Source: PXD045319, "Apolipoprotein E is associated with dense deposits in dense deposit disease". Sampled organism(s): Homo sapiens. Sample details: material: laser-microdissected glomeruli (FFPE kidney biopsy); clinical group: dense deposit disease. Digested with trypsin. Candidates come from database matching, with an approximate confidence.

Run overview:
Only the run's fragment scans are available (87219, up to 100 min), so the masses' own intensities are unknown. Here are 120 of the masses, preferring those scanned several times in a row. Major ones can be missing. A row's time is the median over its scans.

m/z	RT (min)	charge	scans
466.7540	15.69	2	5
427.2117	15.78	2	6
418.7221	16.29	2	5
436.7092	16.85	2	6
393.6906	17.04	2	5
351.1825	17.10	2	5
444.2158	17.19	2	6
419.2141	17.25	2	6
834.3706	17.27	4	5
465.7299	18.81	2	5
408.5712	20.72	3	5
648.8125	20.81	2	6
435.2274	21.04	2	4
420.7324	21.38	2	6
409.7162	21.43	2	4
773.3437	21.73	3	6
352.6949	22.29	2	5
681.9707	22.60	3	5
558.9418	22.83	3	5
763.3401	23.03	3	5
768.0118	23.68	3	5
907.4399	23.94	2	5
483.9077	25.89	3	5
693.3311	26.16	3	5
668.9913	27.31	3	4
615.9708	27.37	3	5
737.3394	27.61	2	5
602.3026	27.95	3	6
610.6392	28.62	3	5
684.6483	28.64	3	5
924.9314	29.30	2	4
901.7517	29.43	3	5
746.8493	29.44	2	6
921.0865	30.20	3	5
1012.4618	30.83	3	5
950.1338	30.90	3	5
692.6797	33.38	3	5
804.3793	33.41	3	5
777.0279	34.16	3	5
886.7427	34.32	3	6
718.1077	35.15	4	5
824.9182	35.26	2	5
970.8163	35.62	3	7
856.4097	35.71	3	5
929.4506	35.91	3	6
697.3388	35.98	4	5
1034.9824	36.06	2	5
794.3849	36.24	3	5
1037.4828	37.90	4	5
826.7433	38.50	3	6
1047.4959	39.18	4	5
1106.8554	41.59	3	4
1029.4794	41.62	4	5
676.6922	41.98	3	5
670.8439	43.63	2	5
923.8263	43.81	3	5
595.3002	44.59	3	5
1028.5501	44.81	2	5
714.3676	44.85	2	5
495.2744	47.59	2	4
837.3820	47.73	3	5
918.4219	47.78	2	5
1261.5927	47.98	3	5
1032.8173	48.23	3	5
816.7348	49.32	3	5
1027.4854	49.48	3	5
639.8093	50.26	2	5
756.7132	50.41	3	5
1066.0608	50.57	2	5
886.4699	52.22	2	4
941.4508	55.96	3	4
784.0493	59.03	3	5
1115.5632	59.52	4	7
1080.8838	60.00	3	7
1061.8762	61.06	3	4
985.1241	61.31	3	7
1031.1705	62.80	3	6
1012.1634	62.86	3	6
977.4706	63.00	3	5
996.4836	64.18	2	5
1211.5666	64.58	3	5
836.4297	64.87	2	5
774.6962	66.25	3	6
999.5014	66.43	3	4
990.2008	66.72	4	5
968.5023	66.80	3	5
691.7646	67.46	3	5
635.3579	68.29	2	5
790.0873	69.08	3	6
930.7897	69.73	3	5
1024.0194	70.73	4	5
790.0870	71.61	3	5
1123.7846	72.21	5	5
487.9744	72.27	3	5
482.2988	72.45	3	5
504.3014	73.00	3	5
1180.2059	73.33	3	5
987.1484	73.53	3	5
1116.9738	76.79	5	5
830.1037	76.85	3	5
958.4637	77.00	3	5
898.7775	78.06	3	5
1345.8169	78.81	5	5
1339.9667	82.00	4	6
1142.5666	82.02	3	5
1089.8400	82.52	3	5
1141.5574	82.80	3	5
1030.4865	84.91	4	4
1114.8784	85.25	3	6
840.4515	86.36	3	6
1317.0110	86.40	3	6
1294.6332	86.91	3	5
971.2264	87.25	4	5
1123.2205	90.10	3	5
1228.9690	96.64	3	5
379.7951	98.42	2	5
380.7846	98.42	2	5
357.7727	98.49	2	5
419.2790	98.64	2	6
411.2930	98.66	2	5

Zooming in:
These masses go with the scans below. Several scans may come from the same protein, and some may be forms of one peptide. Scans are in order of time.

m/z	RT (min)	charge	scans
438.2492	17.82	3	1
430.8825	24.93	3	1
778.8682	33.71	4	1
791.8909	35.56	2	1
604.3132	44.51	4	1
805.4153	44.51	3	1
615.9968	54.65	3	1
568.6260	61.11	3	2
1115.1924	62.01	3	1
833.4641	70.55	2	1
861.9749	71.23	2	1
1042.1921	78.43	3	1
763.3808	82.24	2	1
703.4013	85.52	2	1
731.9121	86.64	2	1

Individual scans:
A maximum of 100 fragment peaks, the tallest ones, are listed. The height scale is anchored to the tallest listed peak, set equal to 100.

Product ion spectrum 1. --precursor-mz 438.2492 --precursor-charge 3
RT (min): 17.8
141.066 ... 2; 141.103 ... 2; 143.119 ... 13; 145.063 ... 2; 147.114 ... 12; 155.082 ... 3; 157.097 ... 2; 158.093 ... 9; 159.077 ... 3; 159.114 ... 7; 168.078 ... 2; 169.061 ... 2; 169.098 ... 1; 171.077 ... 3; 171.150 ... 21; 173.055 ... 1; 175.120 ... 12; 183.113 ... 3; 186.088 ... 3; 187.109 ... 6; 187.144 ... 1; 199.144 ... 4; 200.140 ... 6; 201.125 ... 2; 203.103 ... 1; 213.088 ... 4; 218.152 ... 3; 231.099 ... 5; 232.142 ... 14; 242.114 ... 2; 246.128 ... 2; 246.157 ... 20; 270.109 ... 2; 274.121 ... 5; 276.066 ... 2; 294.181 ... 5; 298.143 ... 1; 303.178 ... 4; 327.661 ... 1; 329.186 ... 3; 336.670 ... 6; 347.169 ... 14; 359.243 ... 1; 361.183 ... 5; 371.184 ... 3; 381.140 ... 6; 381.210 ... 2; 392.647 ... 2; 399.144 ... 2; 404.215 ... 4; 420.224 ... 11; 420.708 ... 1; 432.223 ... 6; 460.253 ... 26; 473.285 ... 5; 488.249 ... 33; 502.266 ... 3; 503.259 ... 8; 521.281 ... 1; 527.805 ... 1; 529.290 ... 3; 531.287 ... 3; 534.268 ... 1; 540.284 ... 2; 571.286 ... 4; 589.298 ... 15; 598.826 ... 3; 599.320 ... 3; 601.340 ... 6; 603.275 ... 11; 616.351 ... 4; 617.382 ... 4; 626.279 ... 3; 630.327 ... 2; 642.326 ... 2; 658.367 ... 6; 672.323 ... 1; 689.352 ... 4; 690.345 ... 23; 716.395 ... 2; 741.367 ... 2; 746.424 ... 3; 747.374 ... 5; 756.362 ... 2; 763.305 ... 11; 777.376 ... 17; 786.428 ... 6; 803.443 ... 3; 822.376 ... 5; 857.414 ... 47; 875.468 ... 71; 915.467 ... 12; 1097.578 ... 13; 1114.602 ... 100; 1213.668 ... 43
Suggested sequence: VVGK(+14.02)EQGQNLAR
Chance of being right: 90%
Protein: Ras-related protein Rap-1b (RAP1B, P61224) (or a close relative)
Peak labels: 158.09 -> y1-NH3 | 171.15 -> a2 | 175.12 -> y1 | 199.14 -> b2 | 246.16 -> y2 | 359.24 -> y3 | 473.29 -> y4 | 529.29 -> y9(2+) | 598.83 -> y11-NH3(2+) | 601.34 -> y5 | 658.37 -> y6 | 786.43 -> y7 | 915.47 -> y8 | 1097.58 -> y10-NH3 | 1114.60 -> y10 | 1213.67 -> y11

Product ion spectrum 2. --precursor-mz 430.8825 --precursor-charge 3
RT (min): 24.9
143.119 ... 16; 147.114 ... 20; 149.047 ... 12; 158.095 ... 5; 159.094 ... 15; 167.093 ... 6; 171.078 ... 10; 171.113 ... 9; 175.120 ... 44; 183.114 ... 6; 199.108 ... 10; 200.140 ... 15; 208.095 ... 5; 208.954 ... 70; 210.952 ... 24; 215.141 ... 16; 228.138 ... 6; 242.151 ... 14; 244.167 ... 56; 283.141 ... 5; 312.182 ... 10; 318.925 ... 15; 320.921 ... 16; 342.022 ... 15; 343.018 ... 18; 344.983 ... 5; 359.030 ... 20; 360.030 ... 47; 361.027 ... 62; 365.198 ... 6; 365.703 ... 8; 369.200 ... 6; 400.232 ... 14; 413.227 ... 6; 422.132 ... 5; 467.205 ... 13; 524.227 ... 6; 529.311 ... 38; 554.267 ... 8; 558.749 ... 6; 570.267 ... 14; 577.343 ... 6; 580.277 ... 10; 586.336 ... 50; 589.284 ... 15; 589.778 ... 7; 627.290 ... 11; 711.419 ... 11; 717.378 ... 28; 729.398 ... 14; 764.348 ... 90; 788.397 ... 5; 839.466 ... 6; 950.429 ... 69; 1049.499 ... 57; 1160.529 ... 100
Suggested sequence: IQVWH(+57.02)EEHR
Chance of being right: 55%
Could also be: IQVWHEEH(+57.02)R 15%; other 30%
Same sequence; the site is what is uncertain.
Protein: Moesin (MSN, P26038), if the peptide is right
Peak labels, taking the likeliest candidate: 158.10 -> y1-NH3 | 159.09 -> immonium W | 175.12 -> y1 | 242.15 -> b2 | 312.18 -> y2 | 467.21 -> y6-NH3(2+) | 570.27 -> y4 | 580.28 -> y8-H2O(2+) | 589.28 -> y8(2+) | 764.35 -> y5 | 950.43 -> y6 | 1049.50 -> y7 | 1160.53 -> y8-NH3

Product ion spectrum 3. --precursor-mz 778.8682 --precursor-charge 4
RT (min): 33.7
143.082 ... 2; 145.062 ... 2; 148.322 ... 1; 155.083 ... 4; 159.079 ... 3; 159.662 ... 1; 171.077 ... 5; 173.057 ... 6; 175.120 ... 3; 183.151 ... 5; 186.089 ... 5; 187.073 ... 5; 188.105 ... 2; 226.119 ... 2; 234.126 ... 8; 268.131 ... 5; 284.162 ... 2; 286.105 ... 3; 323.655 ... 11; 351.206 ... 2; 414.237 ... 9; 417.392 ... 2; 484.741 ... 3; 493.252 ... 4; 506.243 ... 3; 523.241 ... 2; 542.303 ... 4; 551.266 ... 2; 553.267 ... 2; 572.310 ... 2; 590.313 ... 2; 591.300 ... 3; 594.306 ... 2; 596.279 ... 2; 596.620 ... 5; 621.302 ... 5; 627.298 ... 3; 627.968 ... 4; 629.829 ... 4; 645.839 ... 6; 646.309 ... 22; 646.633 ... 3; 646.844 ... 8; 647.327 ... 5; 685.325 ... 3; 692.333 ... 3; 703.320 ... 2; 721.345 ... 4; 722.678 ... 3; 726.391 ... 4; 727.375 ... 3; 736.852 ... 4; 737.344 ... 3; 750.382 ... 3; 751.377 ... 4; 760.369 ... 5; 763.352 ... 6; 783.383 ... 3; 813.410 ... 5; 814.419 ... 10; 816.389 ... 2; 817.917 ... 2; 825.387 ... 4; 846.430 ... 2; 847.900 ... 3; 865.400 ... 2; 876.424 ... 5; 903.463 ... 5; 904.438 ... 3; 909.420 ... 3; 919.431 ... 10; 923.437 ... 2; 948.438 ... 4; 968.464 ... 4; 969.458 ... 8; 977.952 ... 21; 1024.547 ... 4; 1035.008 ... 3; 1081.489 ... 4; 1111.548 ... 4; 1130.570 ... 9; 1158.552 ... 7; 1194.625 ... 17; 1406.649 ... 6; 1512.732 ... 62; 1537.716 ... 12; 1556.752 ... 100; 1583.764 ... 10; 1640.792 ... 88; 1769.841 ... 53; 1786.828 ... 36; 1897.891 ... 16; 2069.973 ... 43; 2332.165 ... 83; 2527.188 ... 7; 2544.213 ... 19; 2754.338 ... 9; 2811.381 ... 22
Suggested sequence: GDEGPIGHQGPIGQEGAP(+15.99)GRP(+15.99)GSP(+15.99)GLP(+15.99)GMP(+15.99)GR
Chance of being right: 40%
Could also be: GDEGPIGHQGPIGQEGAP(+15.99)GRP(+15.99)GSP(+15.99)GLP(+15.99)GM(+15.99)PGR 15%; GDEGPIGHQGPIGQEGAP(+15.99)GRP(+15.99)GSP(+15.99)GLPGM(+15.99)P(+15.99)GR 15%; other 30%
Same sequence; the site is what is uncertain.
Protein: Collagen alpha-2(IV) chain (COL4A2, P08572), if the peptide is right
Peak labels, taking the likeliest candidate: 143.08 -> internal P(+15.99)G-CO | 145.06 -> a2 | 155.08 -> internal GP | 159.08 -> internal EG-CO | 171.08 -> internal P(+15.99)G | 173.06 -> b2 | 175.12 -> y1 | 186.09 -> internal QG | 187.07 -> internal EG | 284.16 -> internal P(+15.99)GL | 323.66 -> y6(2+) | 523.24 -> b11(2+) | 646.31 -> y6 | 736.85 -> b15(2+) | 763.35 -> b8 | 783.38 -> y16-H2O(2+) | 876.42 -> y18-H2O(2+) | 923.44 -> b29(3+) | 948.44 -> b10 | 969.46 -> y20-NH3(2+) | 977.95 -> y20(2+) | 1111.55 -> y23(2+) | 1130.57 -> a12 | 1158.55 -> b12 | 1512.73 -> y15 | 1583.76 -> y16 | 1640.79 -> y17 | 1769.84 -> y18 | 1897.89 -> y19 | 2332.17 -> y24-H2O | 2527.19 -> y26-NH3 | 2544.21 -> y26 | 2754.34 -> y28 | 2811.38 -> y29

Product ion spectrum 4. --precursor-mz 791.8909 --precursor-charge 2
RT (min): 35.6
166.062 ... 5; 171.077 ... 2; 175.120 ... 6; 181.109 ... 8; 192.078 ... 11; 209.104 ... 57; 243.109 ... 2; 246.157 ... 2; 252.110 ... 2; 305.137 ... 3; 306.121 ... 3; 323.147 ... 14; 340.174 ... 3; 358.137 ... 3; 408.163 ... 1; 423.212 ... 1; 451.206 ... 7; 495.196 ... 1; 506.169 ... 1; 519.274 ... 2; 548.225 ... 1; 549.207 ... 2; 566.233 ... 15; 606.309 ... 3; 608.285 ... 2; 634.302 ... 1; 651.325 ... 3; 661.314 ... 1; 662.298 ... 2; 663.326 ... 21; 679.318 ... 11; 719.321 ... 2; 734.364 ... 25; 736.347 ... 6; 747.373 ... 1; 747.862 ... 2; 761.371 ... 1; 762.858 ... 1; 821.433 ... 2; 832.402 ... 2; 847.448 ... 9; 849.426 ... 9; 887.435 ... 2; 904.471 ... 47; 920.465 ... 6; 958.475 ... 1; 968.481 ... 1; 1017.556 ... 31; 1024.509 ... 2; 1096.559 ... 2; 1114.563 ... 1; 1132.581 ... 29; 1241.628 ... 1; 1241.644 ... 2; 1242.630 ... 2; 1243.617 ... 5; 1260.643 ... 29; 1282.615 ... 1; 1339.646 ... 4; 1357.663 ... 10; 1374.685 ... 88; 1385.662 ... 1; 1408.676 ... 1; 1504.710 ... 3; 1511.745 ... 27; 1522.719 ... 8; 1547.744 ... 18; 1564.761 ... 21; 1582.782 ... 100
Suggested sequence: AHNQDLGLAGSC(+57.02)LAR
Chance of being right: 99%
Protein: Collagen alpha-2(IV) chain (COL4A2, P08572)
Peak labels: 175.12 -> y1 | 181.11 -> a2 | 209.10 -> b2 | 243.11 -> internal NQ | 246.16 -> y2 | 252.11 -> internal HN | 305.14 -> b3-H2O | 306.12 -> b3-NH3 | 323.15 -> b3 | 358.14 -> internal NQD | 423.21 -> a4 | 451.21 -> b4 | 495.20 -> internal HNQD | 519.27 -> y4 | 548.23 -> b5-H2O | 549.21 -> b5-NH3 | 566.23 -> b5 | 606.31 -> y5 | 651.33 -> a6 | 661.31 -> b6-H2O | 662.30 -> b6-NH3 | 663.33 -> y6 | 679.32 -> b6 | 719.32 -> b7-NH3 | 734.36 -> y7 | 736.35 -> b7 | 747.37 -> y14-H2O(2+) | 747.86 -> y14-NH3(2+) | 821.43 -> a8 | 832.40 -> b8-NH3 | 847.45 -> y8 | 849.43 -> b8 | 904.47 -> y9 | 920.47 -> b9 | 1017.56 -> y10 | 1114.56 -> y11-H2O | 1132.58 -> y11 | 1242.63 -> y12-H2O | 1243.62 -> y12-NH3 | 1260.64 -> y12 | 1357.66 -> y13-NH3 | 1374.69 -> y13 | 1408.68 -> b14 | 1511.75 -> y14 | 1582.78 -> parent

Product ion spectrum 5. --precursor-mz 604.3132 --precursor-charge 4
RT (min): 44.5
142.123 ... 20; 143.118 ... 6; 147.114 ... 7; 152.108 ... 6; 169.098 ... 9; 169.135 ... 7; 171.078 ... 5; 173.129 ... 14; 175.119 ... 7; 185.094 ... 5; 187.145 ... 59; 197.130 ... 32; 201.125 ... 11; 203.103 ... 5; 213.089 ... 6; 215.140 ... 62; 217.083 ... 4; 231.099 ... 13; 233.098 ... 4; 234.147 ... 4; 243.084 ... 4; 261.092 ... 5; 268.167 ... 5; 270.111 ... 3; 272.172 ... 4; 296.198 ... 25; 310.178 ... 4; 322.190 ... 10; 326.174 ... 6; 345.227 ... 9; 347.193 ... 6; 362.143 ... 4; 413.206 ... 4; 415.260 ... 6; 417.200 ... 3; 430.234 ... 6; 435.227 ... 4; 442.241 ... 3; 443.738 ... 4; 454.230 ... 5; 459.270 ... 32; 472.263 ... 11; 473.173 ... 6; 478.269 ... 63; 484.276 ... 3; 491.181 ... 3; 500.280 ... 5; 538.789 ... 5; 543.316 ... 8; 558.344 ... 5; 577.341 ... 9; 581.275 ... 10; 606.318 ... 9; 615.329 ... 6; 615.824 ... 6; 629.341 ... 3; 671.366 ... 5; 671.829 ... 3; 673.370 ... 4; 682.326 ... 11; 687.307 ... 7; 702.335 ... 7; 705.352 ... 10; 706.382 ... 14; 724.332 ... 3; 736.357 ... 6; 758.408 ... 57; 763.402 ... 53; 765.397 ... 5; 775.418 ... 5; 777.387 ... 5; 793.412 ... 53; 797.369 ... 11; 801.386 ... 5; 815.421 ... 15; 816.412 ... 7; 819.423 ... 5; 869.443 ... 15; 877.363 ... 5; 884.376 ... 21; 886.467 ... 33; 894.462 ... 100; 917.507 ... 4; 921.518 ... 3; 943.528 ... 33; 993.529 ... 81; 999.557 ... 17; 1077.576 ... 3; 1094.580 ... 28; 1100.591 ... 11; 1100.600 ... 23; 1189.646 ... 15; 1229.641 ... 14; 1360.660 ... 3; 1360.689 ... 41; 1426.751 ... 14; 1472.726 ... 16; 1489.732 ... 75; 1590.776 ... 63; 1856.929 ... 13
Suggested sequence: LKYENELALHQSVESDVNGLR
Chance of being right: 90%
Peak labels: 175.12 -> y1 | 345.23 -> y3 | 442.24 -> y4-NH3 | 459.27 -> y4 | 558.34 -> y5 | 606.32 -> b10(2+) | 673.37 -> y6 | 705.35 -> b12-NH3(2+) | 763.40 -> b13(2+) | 777.39 -> b6 | 819.42 -> y15(2+) | 1426.75 -> b12 | 1856.93 -> b16

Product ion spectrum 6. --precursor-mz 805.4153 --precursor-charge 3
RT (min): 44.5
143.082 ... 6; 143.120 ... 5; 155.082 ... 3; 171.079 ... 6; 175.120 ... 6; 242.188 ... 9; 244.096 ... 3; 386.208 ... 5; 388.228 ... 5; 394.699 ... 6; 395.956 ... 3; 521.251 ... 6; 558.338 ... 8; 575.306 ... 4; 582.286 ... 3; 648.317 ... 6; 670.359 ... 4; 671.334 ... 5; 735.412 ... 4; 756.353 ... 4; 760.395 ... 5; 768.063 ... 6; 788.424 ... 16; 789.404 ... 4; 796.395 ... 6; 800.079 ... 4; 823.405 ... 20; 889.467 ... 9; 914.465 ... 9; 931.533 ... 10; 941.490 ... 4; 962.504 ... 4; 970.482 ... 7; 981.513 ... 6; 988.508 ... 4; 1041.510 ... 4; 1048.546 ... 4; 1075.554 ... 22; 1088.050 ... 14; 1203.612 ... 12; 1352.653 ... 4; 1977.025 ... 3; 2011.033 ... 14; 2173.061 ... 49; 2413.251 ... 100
Suggested sequence: LKYENELALHQSVESDVNGLR
Chance of being right: 90%
Peak labels: 175.12 -> y1 | 242.19 -> b2 | 388.23 -> b3-NH3 | 558.34 -> y5 | 670.36 -> b11(2+) | 760.40 -> y7 | 988.51 -> y9 | 1075.55 -> y10 | 1203.61 -> y11 | 2173.06 -> y19

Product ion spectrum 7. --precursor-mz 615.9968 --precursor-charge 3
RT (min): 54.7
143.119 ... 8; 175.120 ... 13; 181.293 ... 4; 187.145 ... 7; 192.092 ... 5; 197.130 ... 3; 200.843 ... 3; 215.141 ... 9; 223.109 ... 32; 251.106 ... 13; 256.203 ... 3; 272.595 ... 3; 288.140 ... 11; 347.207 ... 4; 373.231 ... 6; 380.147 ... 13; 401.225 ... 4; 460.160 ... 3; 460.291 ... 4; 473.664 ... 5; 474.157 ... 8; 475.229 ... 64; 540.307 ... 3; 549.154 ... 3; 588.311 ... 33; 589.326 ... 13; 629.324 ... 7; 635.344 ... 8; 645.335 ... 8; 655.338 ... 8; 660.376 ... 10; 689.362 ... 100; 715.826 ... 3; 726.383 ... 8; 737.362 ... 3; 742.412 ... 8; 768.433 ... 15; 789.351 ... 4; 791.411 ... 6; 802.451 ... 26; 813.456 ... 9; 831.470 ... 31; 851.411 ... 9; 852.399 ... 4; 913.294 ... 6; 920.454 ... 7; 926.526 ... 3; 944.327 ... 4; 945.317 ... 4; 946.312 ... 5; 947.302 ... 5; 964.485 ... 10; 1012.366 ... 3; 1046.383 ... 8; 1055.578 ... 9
Suggested sequence: K(+14.02)TQEQLALEMAELTAR
Chance of being right: 85%
Could also be: other 15%
Protein: Moesin (MSN, P26038)
Peak labels: 175.12 -> y1 | 347.21 -> y3 | 460.29 -> y4 | 589.33 -> y5 | 629.32 -> b5 | 660.38 -> y6 | 742.41 -> b6 | 791.41 -> y7 | 813.46 -> b7 | 920.45 -> y8 | 926.53 -> b8 | 1055.58 -> b9

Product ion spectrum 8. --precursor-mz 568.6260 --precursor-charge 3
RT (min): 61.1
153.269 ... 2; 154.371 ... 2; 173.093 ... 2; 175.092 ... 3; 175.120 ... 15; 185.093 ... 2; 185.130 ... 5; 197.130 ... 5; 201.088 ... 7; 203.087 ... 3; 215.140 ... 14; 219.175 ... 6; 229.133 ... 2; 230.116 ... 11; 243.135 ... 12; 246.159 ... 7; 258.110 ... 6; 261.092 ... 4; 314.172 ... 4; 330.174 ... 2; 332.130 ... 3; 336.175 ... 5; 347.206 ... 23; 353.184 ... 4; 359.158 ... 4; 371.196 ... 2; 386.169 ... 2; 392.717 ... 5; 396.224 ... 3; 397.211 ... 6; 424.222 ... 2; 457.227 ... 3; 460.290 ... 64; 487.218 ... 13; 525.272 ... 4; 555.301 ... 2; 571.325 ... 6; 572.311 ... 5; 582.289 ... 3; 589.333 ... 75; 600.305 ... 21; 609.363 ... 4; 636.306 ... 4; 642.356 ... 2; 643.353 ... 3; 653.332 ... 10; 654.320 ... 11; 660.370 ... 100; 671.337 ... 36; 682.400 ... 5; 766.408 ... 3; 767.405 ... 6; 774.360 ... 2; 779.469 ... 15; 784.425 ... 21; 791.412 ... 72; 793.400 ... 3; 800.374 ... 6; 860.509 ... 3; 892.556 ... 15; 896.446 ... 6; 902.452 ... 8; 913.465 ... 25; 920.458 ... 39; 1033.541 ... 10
Compared with scan 7, this peptide measures about 142.11 Da lighter. Recurring here: scan 7's y1, y3, y4, y5, y6, y7 and y8. Shifted by that mass: scan 7's b5 to 487.22 (b4 here), b6 to 600.31 (b5 here), b7 to 671.34 (b6 here), b8 to 784.43 (b7 here), b9 to 913.47 (b8 here).
Suggested sequence: TQEQLALEMAELTAR
Chance of being right: 99%
Protein: Moesin (MSN, P26038)
Peak labels: 173.09 -> internal TA | 175.09 -> internal MA-CO | 175.12 -> y1 | 185.13 -> internal LA | 197.13 -> internal LT-H2O | 201.09 -> internal AE | 203.09 -> internal MA | 215.14 -> internal LT | 229.13 -> y2-NH3 | 230.12 -> b2 | 243.14 -> internal LE | 246.16 -> y2 | 258.11 -> internal QE | 261.09 -> internal EM | 314.17 -> internal ALE | 332.13 -> internal EMA | 347.21 -> y3 | 353.18 -> internal EQL-H2O | 359.16 -> b3 | 371.20 -> internal EQL | 386.17 -> internal QEQ | 460.29 -> y4 | 487.22 -> b4 | 571.33 -> y5-H2O | 572.31 -> y5-NH3 | 582.29 -> b5-H2O | 589.33 -> y5 | 600.31 -> b5 | 642.36 -> y6-H2O | 653.33 -> b6-H2O | 654.32 -> b6-NH3 | 660.37 -> y6 | 671.34 -> b6 | 766.41 -> b7-H2O | 767.41 -> b7-NH3 | 784.43 -> b7 | 791.41 -> y7 | 793.40 -> y14-NH3(2+) | 896.45 -> b8-NH3 | 902.45 -> y8-H2O | 913.47 -> b8 | 920.46 -> y8 | 1033.54 -> y9

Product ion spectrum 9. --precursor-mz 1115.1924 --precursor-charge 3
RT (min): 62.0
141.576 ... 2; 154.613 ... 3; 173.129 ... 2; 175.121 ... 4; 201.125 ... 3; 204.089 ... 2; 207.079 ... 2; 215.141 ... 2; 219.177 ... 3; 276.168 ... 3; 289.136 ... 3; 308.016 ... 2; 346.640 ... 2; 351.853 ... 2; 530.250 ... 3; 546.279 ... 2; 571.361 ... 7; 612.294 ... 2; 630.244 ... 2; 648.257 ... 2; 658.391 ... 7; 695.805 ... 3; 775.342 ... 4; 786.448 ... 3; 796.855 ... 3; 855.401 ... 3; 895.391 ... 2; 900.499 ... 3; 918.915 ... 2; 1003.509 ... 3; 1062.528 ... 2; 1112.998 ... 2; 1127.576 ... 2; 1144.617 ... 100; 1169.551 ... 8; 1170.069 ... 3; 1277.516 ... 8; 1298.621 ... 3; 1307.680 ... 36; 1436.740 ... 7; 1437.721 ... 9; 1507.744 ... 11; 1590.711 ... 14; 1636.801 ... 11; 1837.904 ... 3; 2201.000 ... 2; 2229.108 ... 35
Suggested sequence: C(+57.02)KPEDTAC(+57.02)MTTLVTVEAEYPFNQSPVVTR
Chance of being right: 99%
Protein: Secreted Ly-6/uPAR-related protein 1 (SLURP1, P55000)
Peak labels: 173.13 -> internal VT-CO | 175.12 -> y1 | 201.13 -> internal VT | 215.14 -> internal TL | 276.17 -> y2 | 289.14 -> b2 | 571.36 -> y5 | 630.24 -> b5 | 648.26 -> b11(2+) | 658.39 -> y6 | 695.81 -> b12-H2O(2+) | 786.45 -> y7 | 900.50 -> y8 | 918.92 -> b16(2+) | 1127.58 -> y10-NH3 | 1144.62 -> y10 | 1277.52 -> b11-H2O | 1298.62 -> y23-NH3(2+) | 1307.68 -> y11 | 1436.74 -> y12 | 1507.74 -> y13 | 1590.71 -> b14-H2O | 1636.80 -> y14

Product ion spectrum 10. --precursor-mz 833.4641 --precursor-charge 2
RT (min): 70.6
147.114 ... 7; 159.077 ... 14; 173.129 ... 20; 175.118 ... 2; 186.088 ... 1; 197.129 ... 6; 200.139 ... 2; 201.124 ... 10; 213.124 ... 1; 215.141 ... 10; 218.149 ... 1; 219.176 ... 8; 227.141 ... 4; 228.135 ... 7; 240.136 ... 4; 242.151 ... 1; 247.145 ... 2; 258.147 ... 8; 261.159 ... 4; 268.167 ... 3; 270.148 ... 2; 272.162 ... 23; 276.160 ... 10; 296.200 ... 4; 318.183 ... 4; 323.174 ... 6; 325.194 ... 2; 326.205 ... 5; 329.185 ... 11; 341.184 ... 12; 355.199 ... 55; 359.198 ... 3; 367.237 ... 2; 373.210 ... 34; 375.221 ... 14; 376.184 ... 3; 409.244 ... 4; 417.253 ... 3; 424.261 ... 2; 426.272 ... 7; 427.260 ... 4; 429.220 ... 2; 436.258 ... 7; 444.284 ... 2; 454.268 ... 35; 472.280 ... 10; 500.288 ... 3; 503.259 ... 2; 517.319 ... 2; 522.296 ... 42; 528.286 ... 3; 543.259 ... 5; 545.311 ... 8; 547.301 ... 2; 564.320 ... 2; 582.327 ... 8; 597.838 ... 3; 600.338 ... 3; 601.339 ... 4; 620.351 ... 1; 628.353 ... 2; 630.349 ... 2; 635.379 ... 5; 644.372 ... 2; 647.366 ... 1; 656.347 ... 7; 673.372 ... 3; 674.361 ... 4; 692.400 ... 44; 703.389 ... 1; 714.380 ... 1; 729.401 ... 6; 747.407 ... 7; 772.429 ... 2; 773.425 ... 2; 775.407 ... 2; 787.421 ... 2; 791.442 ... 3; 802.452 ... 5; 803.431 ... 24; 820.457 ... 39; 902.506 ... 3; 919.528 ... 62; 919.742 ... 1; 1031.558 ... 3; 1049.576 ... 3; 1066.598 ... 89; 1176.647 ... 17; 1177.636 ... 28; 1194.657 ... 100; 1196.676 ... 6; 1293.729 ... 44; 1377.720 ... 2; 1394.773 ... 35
Suggested sequence: SALTVQFVQGIFVEK
Chance of being right: 99%
Protein: Ras-related protein Rap-1b (RAP1B, P61224) (or a close relative)
Peak labels: 147.11 -> y1 | 159.08 -> b2 | 173.13 -> internal TV-CO | 186.09 -> internal QG | 197.13 -> internal LT-H2O | 200.14 -> internal VQ-CO | 201.12 -> internal TV | 215.14 -> internal LT | 228.14 -> internal VQ | 247.15 -> internal FV | 258.15 -> y2-H2O | 261.16 -> internal IF | 272.16 -> b3 | 276.16 -> y2 | 318.18 -> internal GIF | 329.19 -> internal TVQ | 355.20 -> b4-H2O | 373.21 -> b4 | 417.25 -> internal GIFV | 444.28 -> a5 | 454.27 -> b5-H2O | 472.28 -> b5 | 522.30 -> y4 | 582.33 -> b6-H2O | 597.84 -> y10(2+) | 600.34 -> b6 | 635.38 -> y5 | 647.37 -> y11(2+) | 692.40 -> y6 | 729.40 -> b7-H2O | 747.41 -> b7 | 802.45 -> y7-H2O | 803.43 -> y7-NH3 | 820.46 -> y7 | 902.51 -> y8-NH3 | 919.53 -> y8 | 1031.56 -> b10 | 1049.58 -> y9-NH3 | 1066.60 -> y9 | 1176.65 -> y10-H2O | 1177.64 -> y10-NH3 | 1194.66 -> y10 | 1293.73 -> y11 | 1394.77 -> y12

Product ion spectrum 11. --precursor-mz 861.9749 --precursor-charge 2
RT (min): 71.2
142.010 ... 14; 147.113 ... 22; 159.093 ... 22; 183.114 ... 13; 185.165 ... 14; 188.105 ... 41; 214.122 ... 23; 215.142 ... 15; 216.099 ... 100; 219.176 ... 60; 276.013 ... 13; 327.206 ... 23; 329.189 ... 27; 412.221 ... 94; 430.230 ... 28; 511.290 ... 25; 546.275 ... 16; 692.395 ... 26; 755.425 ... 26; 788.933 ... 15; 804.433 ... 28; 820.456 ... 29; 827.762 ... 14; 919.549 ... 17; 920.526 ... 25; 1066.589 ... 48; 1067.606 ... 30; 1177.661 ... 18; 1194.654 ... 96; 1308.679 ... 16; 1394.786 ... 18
Against scan 10, this peptide measures about 57.02 Da heavier. Recurring here: scan 10's y1, y6, y7, y9, y10 and y12. Moved by the same mass: that scan's b2 to 216.10, b4 to 430.23, b7 to 804.43.
Suggested sequence: (+57.02)-SALTVQFVQGIFVEK
Chance of being right: 70%
Could also be: other 30%
Protein: Ras-related protein Rap-1b (RAP1B, P61224) (or a close relative), if the peptide is right
Peak labels: 147.11 -> y1 | 188.11 -> a2 | 216.10 -> b2 | 412.22 -> b4-H2O | 430.23 -> b4 | 511.29 -> b5-H2O | 692.40 -> y6 | 804.43 -> b7 | 820.46 -> y7 | 1066.59 -> y9 | 1194.65 -> y10 | 1394.79 -> y12

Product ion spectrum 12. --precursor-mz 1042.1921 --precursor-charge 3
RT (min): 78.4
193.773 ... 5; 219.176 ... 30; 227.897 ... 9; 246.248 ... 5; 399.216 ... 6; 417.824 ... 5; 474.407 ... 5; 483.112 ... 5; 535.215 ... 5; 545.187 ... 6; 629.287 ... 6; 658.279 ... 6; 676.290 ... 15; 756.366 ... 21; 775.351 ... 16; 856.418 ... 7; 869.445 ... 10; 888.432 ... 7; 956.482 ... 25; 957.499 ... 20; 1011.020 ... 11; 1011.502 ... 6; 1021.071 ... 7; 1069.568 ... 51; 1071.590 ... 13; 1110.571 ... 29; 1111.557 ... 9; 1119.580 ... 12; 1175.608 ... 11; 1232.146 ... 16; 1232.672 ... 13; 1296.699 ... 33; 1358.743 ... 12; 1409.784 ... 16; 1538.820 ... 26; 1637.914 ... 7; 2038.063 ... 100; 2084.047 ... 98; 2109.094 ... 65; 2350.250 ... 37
Suggested sequence: VDC(+57.02)TWLIQAPDSTVELNILSLDIESHR
Chance of being right: 99%
Protein: Cubilin (CUBN, O60494)
Peak labels: 399.22 -> y3 | 756.37 -> y6 | 775.35 -> b6 | 869.45 -> y7 | 888.43 -> b7 | 956.48 -> y8 | 1011.02 -> y18-NH3(2+) | 1069.57 -> y9 | 1110.57 -> y20-NH3(2+) | 1175.61 -> y21(2+) | 1232.15 -> y22(2+) | 1296.70 -> y11 | 1409.78 -> y12 | 1538.82 -> y13 | 1637.91 -> y14 | 2038.06 -> y18 | 2109.09 -> y19 | 2350.25 -> y21

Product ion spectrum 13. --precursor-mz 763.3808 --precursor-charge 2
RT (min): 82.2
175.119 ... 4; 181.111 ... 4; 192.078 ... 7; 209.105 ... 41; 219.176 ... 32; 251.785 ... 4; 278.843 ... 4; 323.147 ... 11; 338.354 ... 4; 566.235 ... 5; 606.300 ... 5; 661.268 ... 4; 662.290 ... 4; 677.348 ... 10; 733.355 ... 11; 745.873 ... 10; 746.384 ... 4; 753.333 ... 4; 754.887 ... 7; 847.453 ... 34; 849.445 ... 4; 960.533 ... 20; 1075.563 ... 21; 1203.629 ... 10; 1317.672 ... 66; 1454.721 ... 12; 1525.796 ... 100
Compared with scan 4, the neutral mass is about 57.02 Da lighter. The peaks in common include scan 4's b2, b3, b5 and y1. Shifted by that mass: scan 4's y6 to 606.30, y7 to 677.35, y9 to 847.45, y10 to 960.53, y11 to 1075.56.
Suggested sequence: AHNQDLGLAGSCLAR
Chance of being right: 99%
Protein: Collagen alpha-2(IV) chain (COL4A2, P08572)
Peak labels: 175.12 -> y1 | 181.11 -> a2 | 209.11 -> b2 | 323.15 -> b3 | 566.24 -> b5 | 606.30 -> y6 | 662.29 -> b6-NH3 | 677.35 -> y7 | 847.45 -> y9 | 960.53 -> y10 | 1075.56 -> y11 | 1203.63 -> y12 | 1317.67 -> y13 | 1454.72 -> y14

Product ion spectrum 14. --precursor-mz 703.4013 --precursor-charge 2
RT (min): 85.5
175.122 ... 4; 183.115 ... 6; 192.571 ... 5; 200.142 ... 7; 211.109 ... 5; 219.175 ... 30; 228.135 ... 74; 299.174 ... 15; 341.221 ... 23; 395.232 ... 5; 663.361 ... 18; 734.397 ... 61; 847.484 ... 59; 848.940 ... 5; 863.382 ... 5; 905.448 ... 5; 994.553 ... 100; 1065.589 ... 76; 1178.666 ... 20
Suggested sequence: LNLAFIANLFNR
Chance of being right: 99%
Protein: Plastin-2 (LCP1, P13796)
Peak labels: 175.12 -> y1 | 200.14 -> a2 | 211.11 -> b2-NH3 | 228.14 -> b2 | 299.17 -> internal NLA | 341.22 -> b3 | 395.23 -> b4-NH3 | 663.36 -> y5 | 734.40 -> y6 | 847.48 -> y7 | 994.55 -> y8 | 1065.59 -> y9 | 1178.67 -> y10

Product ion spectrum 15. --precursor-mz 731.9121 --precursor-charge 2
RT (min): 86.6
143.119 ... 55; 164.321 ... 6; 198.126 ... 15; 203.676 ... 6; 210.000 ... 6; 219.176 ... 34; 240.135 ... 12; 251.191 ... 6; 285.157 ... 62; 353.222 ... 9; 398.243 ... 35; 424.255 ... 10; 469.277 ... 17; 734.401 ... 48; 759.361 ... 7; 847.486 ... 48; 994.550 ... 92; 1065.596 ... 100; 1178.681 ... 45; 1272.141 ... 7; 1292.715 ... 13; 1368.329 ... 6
Compared with scan 14, this peptide measures about 57.02 Da heavier. Shared peaks include that scan's y6, y7, y8, y9 and y10. Shifted by that mass: scan 14's b2 to 285.16, b3 to 398.24.
Suggested sequence: (+57.02)-LNLAFIANLFNR
Chance of being right: 75%
Could also be: other 25%
Protein: Plastin-2 (LCP1, P13796), if the peptide is right
Peak labels: 143.12 -> a1 | 285.16 -> b2 | 398.24 -> b3 | 469.28 -> b4 | 734.40 -> y6 | 847.49 -> y7 | 994.55 -> y8 | 1065.60 -> y9 | 1178.68 -> y10 | 1292.72 -> y11

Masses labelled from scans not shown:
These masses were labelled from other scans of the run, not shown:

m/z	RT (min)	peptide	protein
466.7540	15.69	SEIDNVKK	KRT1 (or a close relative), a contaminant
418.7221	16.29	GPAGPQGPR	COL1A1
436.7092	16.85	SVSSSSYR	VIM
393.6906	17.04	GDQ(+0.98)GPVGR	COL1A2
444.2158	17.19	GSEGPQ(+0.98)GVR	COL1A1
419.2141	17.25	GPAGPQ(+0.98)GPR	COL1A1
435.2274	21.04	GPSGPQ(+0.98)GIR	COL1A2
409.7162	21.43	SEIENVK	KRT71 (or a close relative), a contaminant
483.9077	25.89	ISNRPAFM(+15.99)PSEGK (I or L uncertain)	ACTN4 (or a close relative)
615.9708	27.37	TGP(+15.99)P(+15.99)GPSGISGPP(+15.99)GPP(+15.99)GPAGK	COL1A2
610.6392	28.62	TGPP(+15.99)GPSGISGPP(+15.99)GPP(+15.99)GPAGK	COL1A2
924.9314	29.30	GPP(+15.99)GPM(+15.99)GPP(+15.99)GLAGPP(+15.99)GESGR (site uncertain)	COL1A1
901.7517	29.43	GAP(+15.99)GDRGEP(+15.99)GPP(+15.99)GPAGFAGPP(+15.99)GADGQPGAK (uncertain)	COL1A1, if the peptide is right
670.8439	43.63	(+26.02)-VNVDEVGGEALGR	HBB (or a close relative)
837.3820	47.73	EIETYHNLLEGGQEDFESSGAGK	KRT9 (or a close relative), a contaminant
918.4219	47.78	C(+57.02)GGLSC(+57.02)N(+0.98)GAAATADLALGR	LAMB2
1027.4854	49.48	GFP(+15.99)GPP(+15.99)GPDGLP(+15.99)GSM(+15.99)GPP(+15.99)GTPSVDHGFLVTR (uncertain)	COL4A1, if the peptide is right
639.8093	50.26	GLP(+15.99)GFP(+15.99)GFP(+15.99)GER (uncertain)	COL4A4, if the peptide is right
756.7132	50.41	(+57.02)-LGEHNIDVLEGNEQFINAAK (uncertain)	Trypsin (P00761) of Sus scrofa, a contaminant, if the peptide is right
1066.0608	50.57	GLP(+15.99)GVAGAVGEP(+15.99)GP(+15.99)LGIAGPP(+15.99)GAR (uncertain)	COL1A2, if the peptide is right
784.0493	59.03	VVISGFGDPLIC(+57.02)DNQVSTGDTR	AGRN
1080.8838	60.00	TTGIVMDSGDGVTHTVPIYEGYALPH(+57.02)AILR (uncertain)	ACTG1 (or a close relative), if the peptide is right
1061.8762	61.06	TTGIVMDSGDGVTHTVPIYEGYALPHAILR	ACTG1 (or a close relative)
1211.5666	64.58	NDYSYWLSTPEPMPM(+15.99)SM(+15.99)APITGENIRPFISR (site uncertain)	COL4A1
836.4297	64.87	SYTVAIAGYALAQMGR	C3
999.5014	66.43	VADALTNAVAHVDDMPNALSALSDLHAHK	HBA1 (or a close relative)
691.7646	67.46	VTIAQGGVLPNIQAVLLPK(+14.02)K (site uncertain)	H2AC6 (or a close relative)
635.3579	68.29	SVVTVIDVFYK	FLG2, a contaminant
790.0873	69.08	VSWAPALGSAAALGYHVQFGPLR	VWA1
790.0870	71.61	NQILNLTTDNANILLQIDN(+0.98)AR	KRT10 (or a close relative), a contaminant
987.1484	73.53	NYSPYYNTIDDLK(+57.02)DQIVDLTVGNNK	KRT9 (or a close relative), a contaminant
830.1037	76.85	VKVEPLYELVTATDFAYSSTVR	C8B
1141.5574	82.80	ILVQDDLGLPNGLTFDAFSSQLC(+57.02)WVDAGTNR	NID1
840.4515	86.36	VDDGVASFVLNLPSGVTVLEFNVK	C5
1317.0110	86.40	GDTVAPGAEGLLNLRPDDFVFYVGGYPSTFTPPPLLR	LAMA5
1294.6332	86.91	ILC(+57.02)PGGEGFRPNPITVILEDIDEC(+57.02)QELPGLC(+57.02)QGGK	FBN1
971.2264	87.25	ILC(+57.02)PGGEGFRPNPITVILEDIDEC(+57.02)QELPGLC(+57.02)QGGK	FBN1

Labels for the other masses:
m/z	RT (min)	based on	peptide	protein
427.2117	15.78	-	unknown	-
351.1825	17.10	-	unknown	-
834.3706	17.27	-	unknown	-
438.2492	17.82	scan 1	VVGK(+14.02)EQGQNLAR	RAP1B (or a close relative)
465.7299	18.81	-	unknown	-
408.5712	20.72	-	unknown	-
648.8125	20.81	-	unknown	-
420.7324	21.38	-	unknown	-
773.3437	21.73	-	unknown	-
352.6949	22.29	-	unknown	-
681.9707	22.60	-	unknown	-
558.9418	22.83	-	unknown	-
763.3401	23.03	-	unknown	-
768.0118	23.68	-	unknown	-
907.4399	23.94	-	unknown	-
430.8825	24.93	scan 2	IQVWH(+57.02)EEHR (uncertain)	MSN, if the peptide is right
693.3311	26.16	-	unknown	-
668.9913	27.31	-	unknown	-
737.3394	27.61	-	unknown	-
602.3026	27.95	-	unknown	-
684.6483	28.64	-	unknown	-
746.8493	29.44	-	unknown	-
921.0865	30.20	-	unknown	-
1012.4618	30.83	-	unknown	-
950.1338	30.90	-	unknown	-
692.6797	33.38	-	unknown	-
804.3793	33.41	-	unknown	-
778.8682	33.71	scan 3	GDEGPIGHQGPIGQEGAP(+15.99)GRP(+15.99)GSP(+15.99)GLP(+15.99)GMP(+15.99)GR (only a guess)	COL4A2, if the peptide is right
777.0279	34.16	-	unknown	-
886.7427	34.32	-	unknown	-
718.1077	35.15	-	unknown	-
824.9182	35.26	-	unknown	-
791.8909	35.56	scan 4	AHNQDLGLAGSC(+57.02)LAR	COL4A2
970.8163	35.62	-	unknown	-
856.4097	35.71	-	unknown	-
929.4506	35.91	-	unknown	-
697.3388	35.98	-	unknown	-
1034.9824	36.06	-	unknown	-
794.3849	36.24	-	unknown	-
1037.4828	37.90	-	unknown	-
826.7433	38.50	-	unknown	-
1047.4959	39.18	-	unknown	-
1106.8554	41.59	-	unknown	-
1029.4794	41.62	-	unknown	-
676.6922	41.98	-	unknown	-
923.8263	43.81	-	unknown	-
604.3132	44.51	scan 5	LKYENELALHQSVESDVNGLR	-
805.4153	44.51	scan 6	LKYENELALHQSVESDVNGLR	-
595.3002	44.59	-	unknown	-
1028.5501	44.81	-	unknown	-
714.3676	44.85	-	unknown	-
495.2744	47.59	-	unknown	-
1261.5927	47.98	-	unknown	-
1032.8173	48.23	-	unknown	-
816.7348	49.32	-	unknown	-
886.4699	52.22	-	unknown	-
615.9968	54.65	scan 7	K(+14.02)TQEQLALEMAELTAR	MSN
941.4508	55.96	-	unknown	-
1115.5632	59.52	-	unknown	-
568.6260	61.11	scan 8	TQEQLALEMAELTAR	MSN
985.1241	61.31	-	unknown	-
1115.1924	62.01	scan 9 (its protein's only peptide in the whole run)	C(+57.02)KPEDTAC(+57.02)MTTLVTVEAEYPFNQSPVVTR	SLURP1 (rests on one peptide)
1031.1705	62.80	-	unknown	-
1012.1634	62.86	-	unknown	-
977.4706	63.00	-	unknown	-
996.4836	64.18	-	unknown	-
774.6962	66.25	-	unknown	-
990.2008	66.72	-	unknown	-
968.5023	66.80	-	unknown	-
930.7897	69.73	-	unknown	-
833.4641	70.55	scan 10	SALTVQFVQGIFVEK	RAP1B (or a close relative)
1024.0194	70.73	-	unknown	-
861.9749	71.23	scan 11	(+57.02)-SALTVQFVQGIFVEK (uncertain)	RAP1B (or a close relative), if the peptide is right
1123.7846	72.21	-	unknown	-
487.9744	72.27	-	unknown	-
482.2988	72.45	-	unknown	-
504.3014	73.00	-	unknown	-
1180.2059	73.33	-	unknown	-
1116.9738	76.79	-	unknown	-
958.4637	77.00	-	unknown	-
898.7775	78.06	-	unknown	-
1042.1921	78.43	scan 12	VDC(+57.02)TWLIQAPDSTVELNILSLDIESHR	CUBN
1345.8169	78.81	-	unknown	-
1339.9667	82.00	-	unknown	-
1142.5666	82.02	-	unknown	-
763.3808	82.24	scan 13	AHNQDLGLAGSCLAR	COL4A2
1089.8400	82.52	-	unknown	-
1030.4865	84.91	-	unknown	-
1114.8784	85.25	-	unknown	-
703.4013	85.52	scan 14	LNLAFIANLFNR	LCP1
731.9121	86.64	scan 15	(+57.02)-LNLAFIANLFNR (uncertain)	LCP1, if the peptide is right
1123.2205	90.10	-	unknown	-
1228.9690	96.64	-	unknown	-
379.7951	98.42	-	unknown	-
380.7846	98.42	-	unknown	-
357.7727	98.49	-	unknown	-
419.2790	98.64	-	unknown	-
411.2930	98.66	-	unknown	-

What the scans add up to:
- Scans 1 and 10: 2 peptides of Ras-related protein Rap-1b (RAP1B, P61224). These scans cover residues 17-31 and 125-136 of its 184 residues. Each could also come from a close relative. Scan 11 may belong here too.
- Scans 7 and 8: 2 peptides of Moesin (MSN, P26038). These scans cover residues 412-427 of its 577 residues. Scan 2 may belong here too.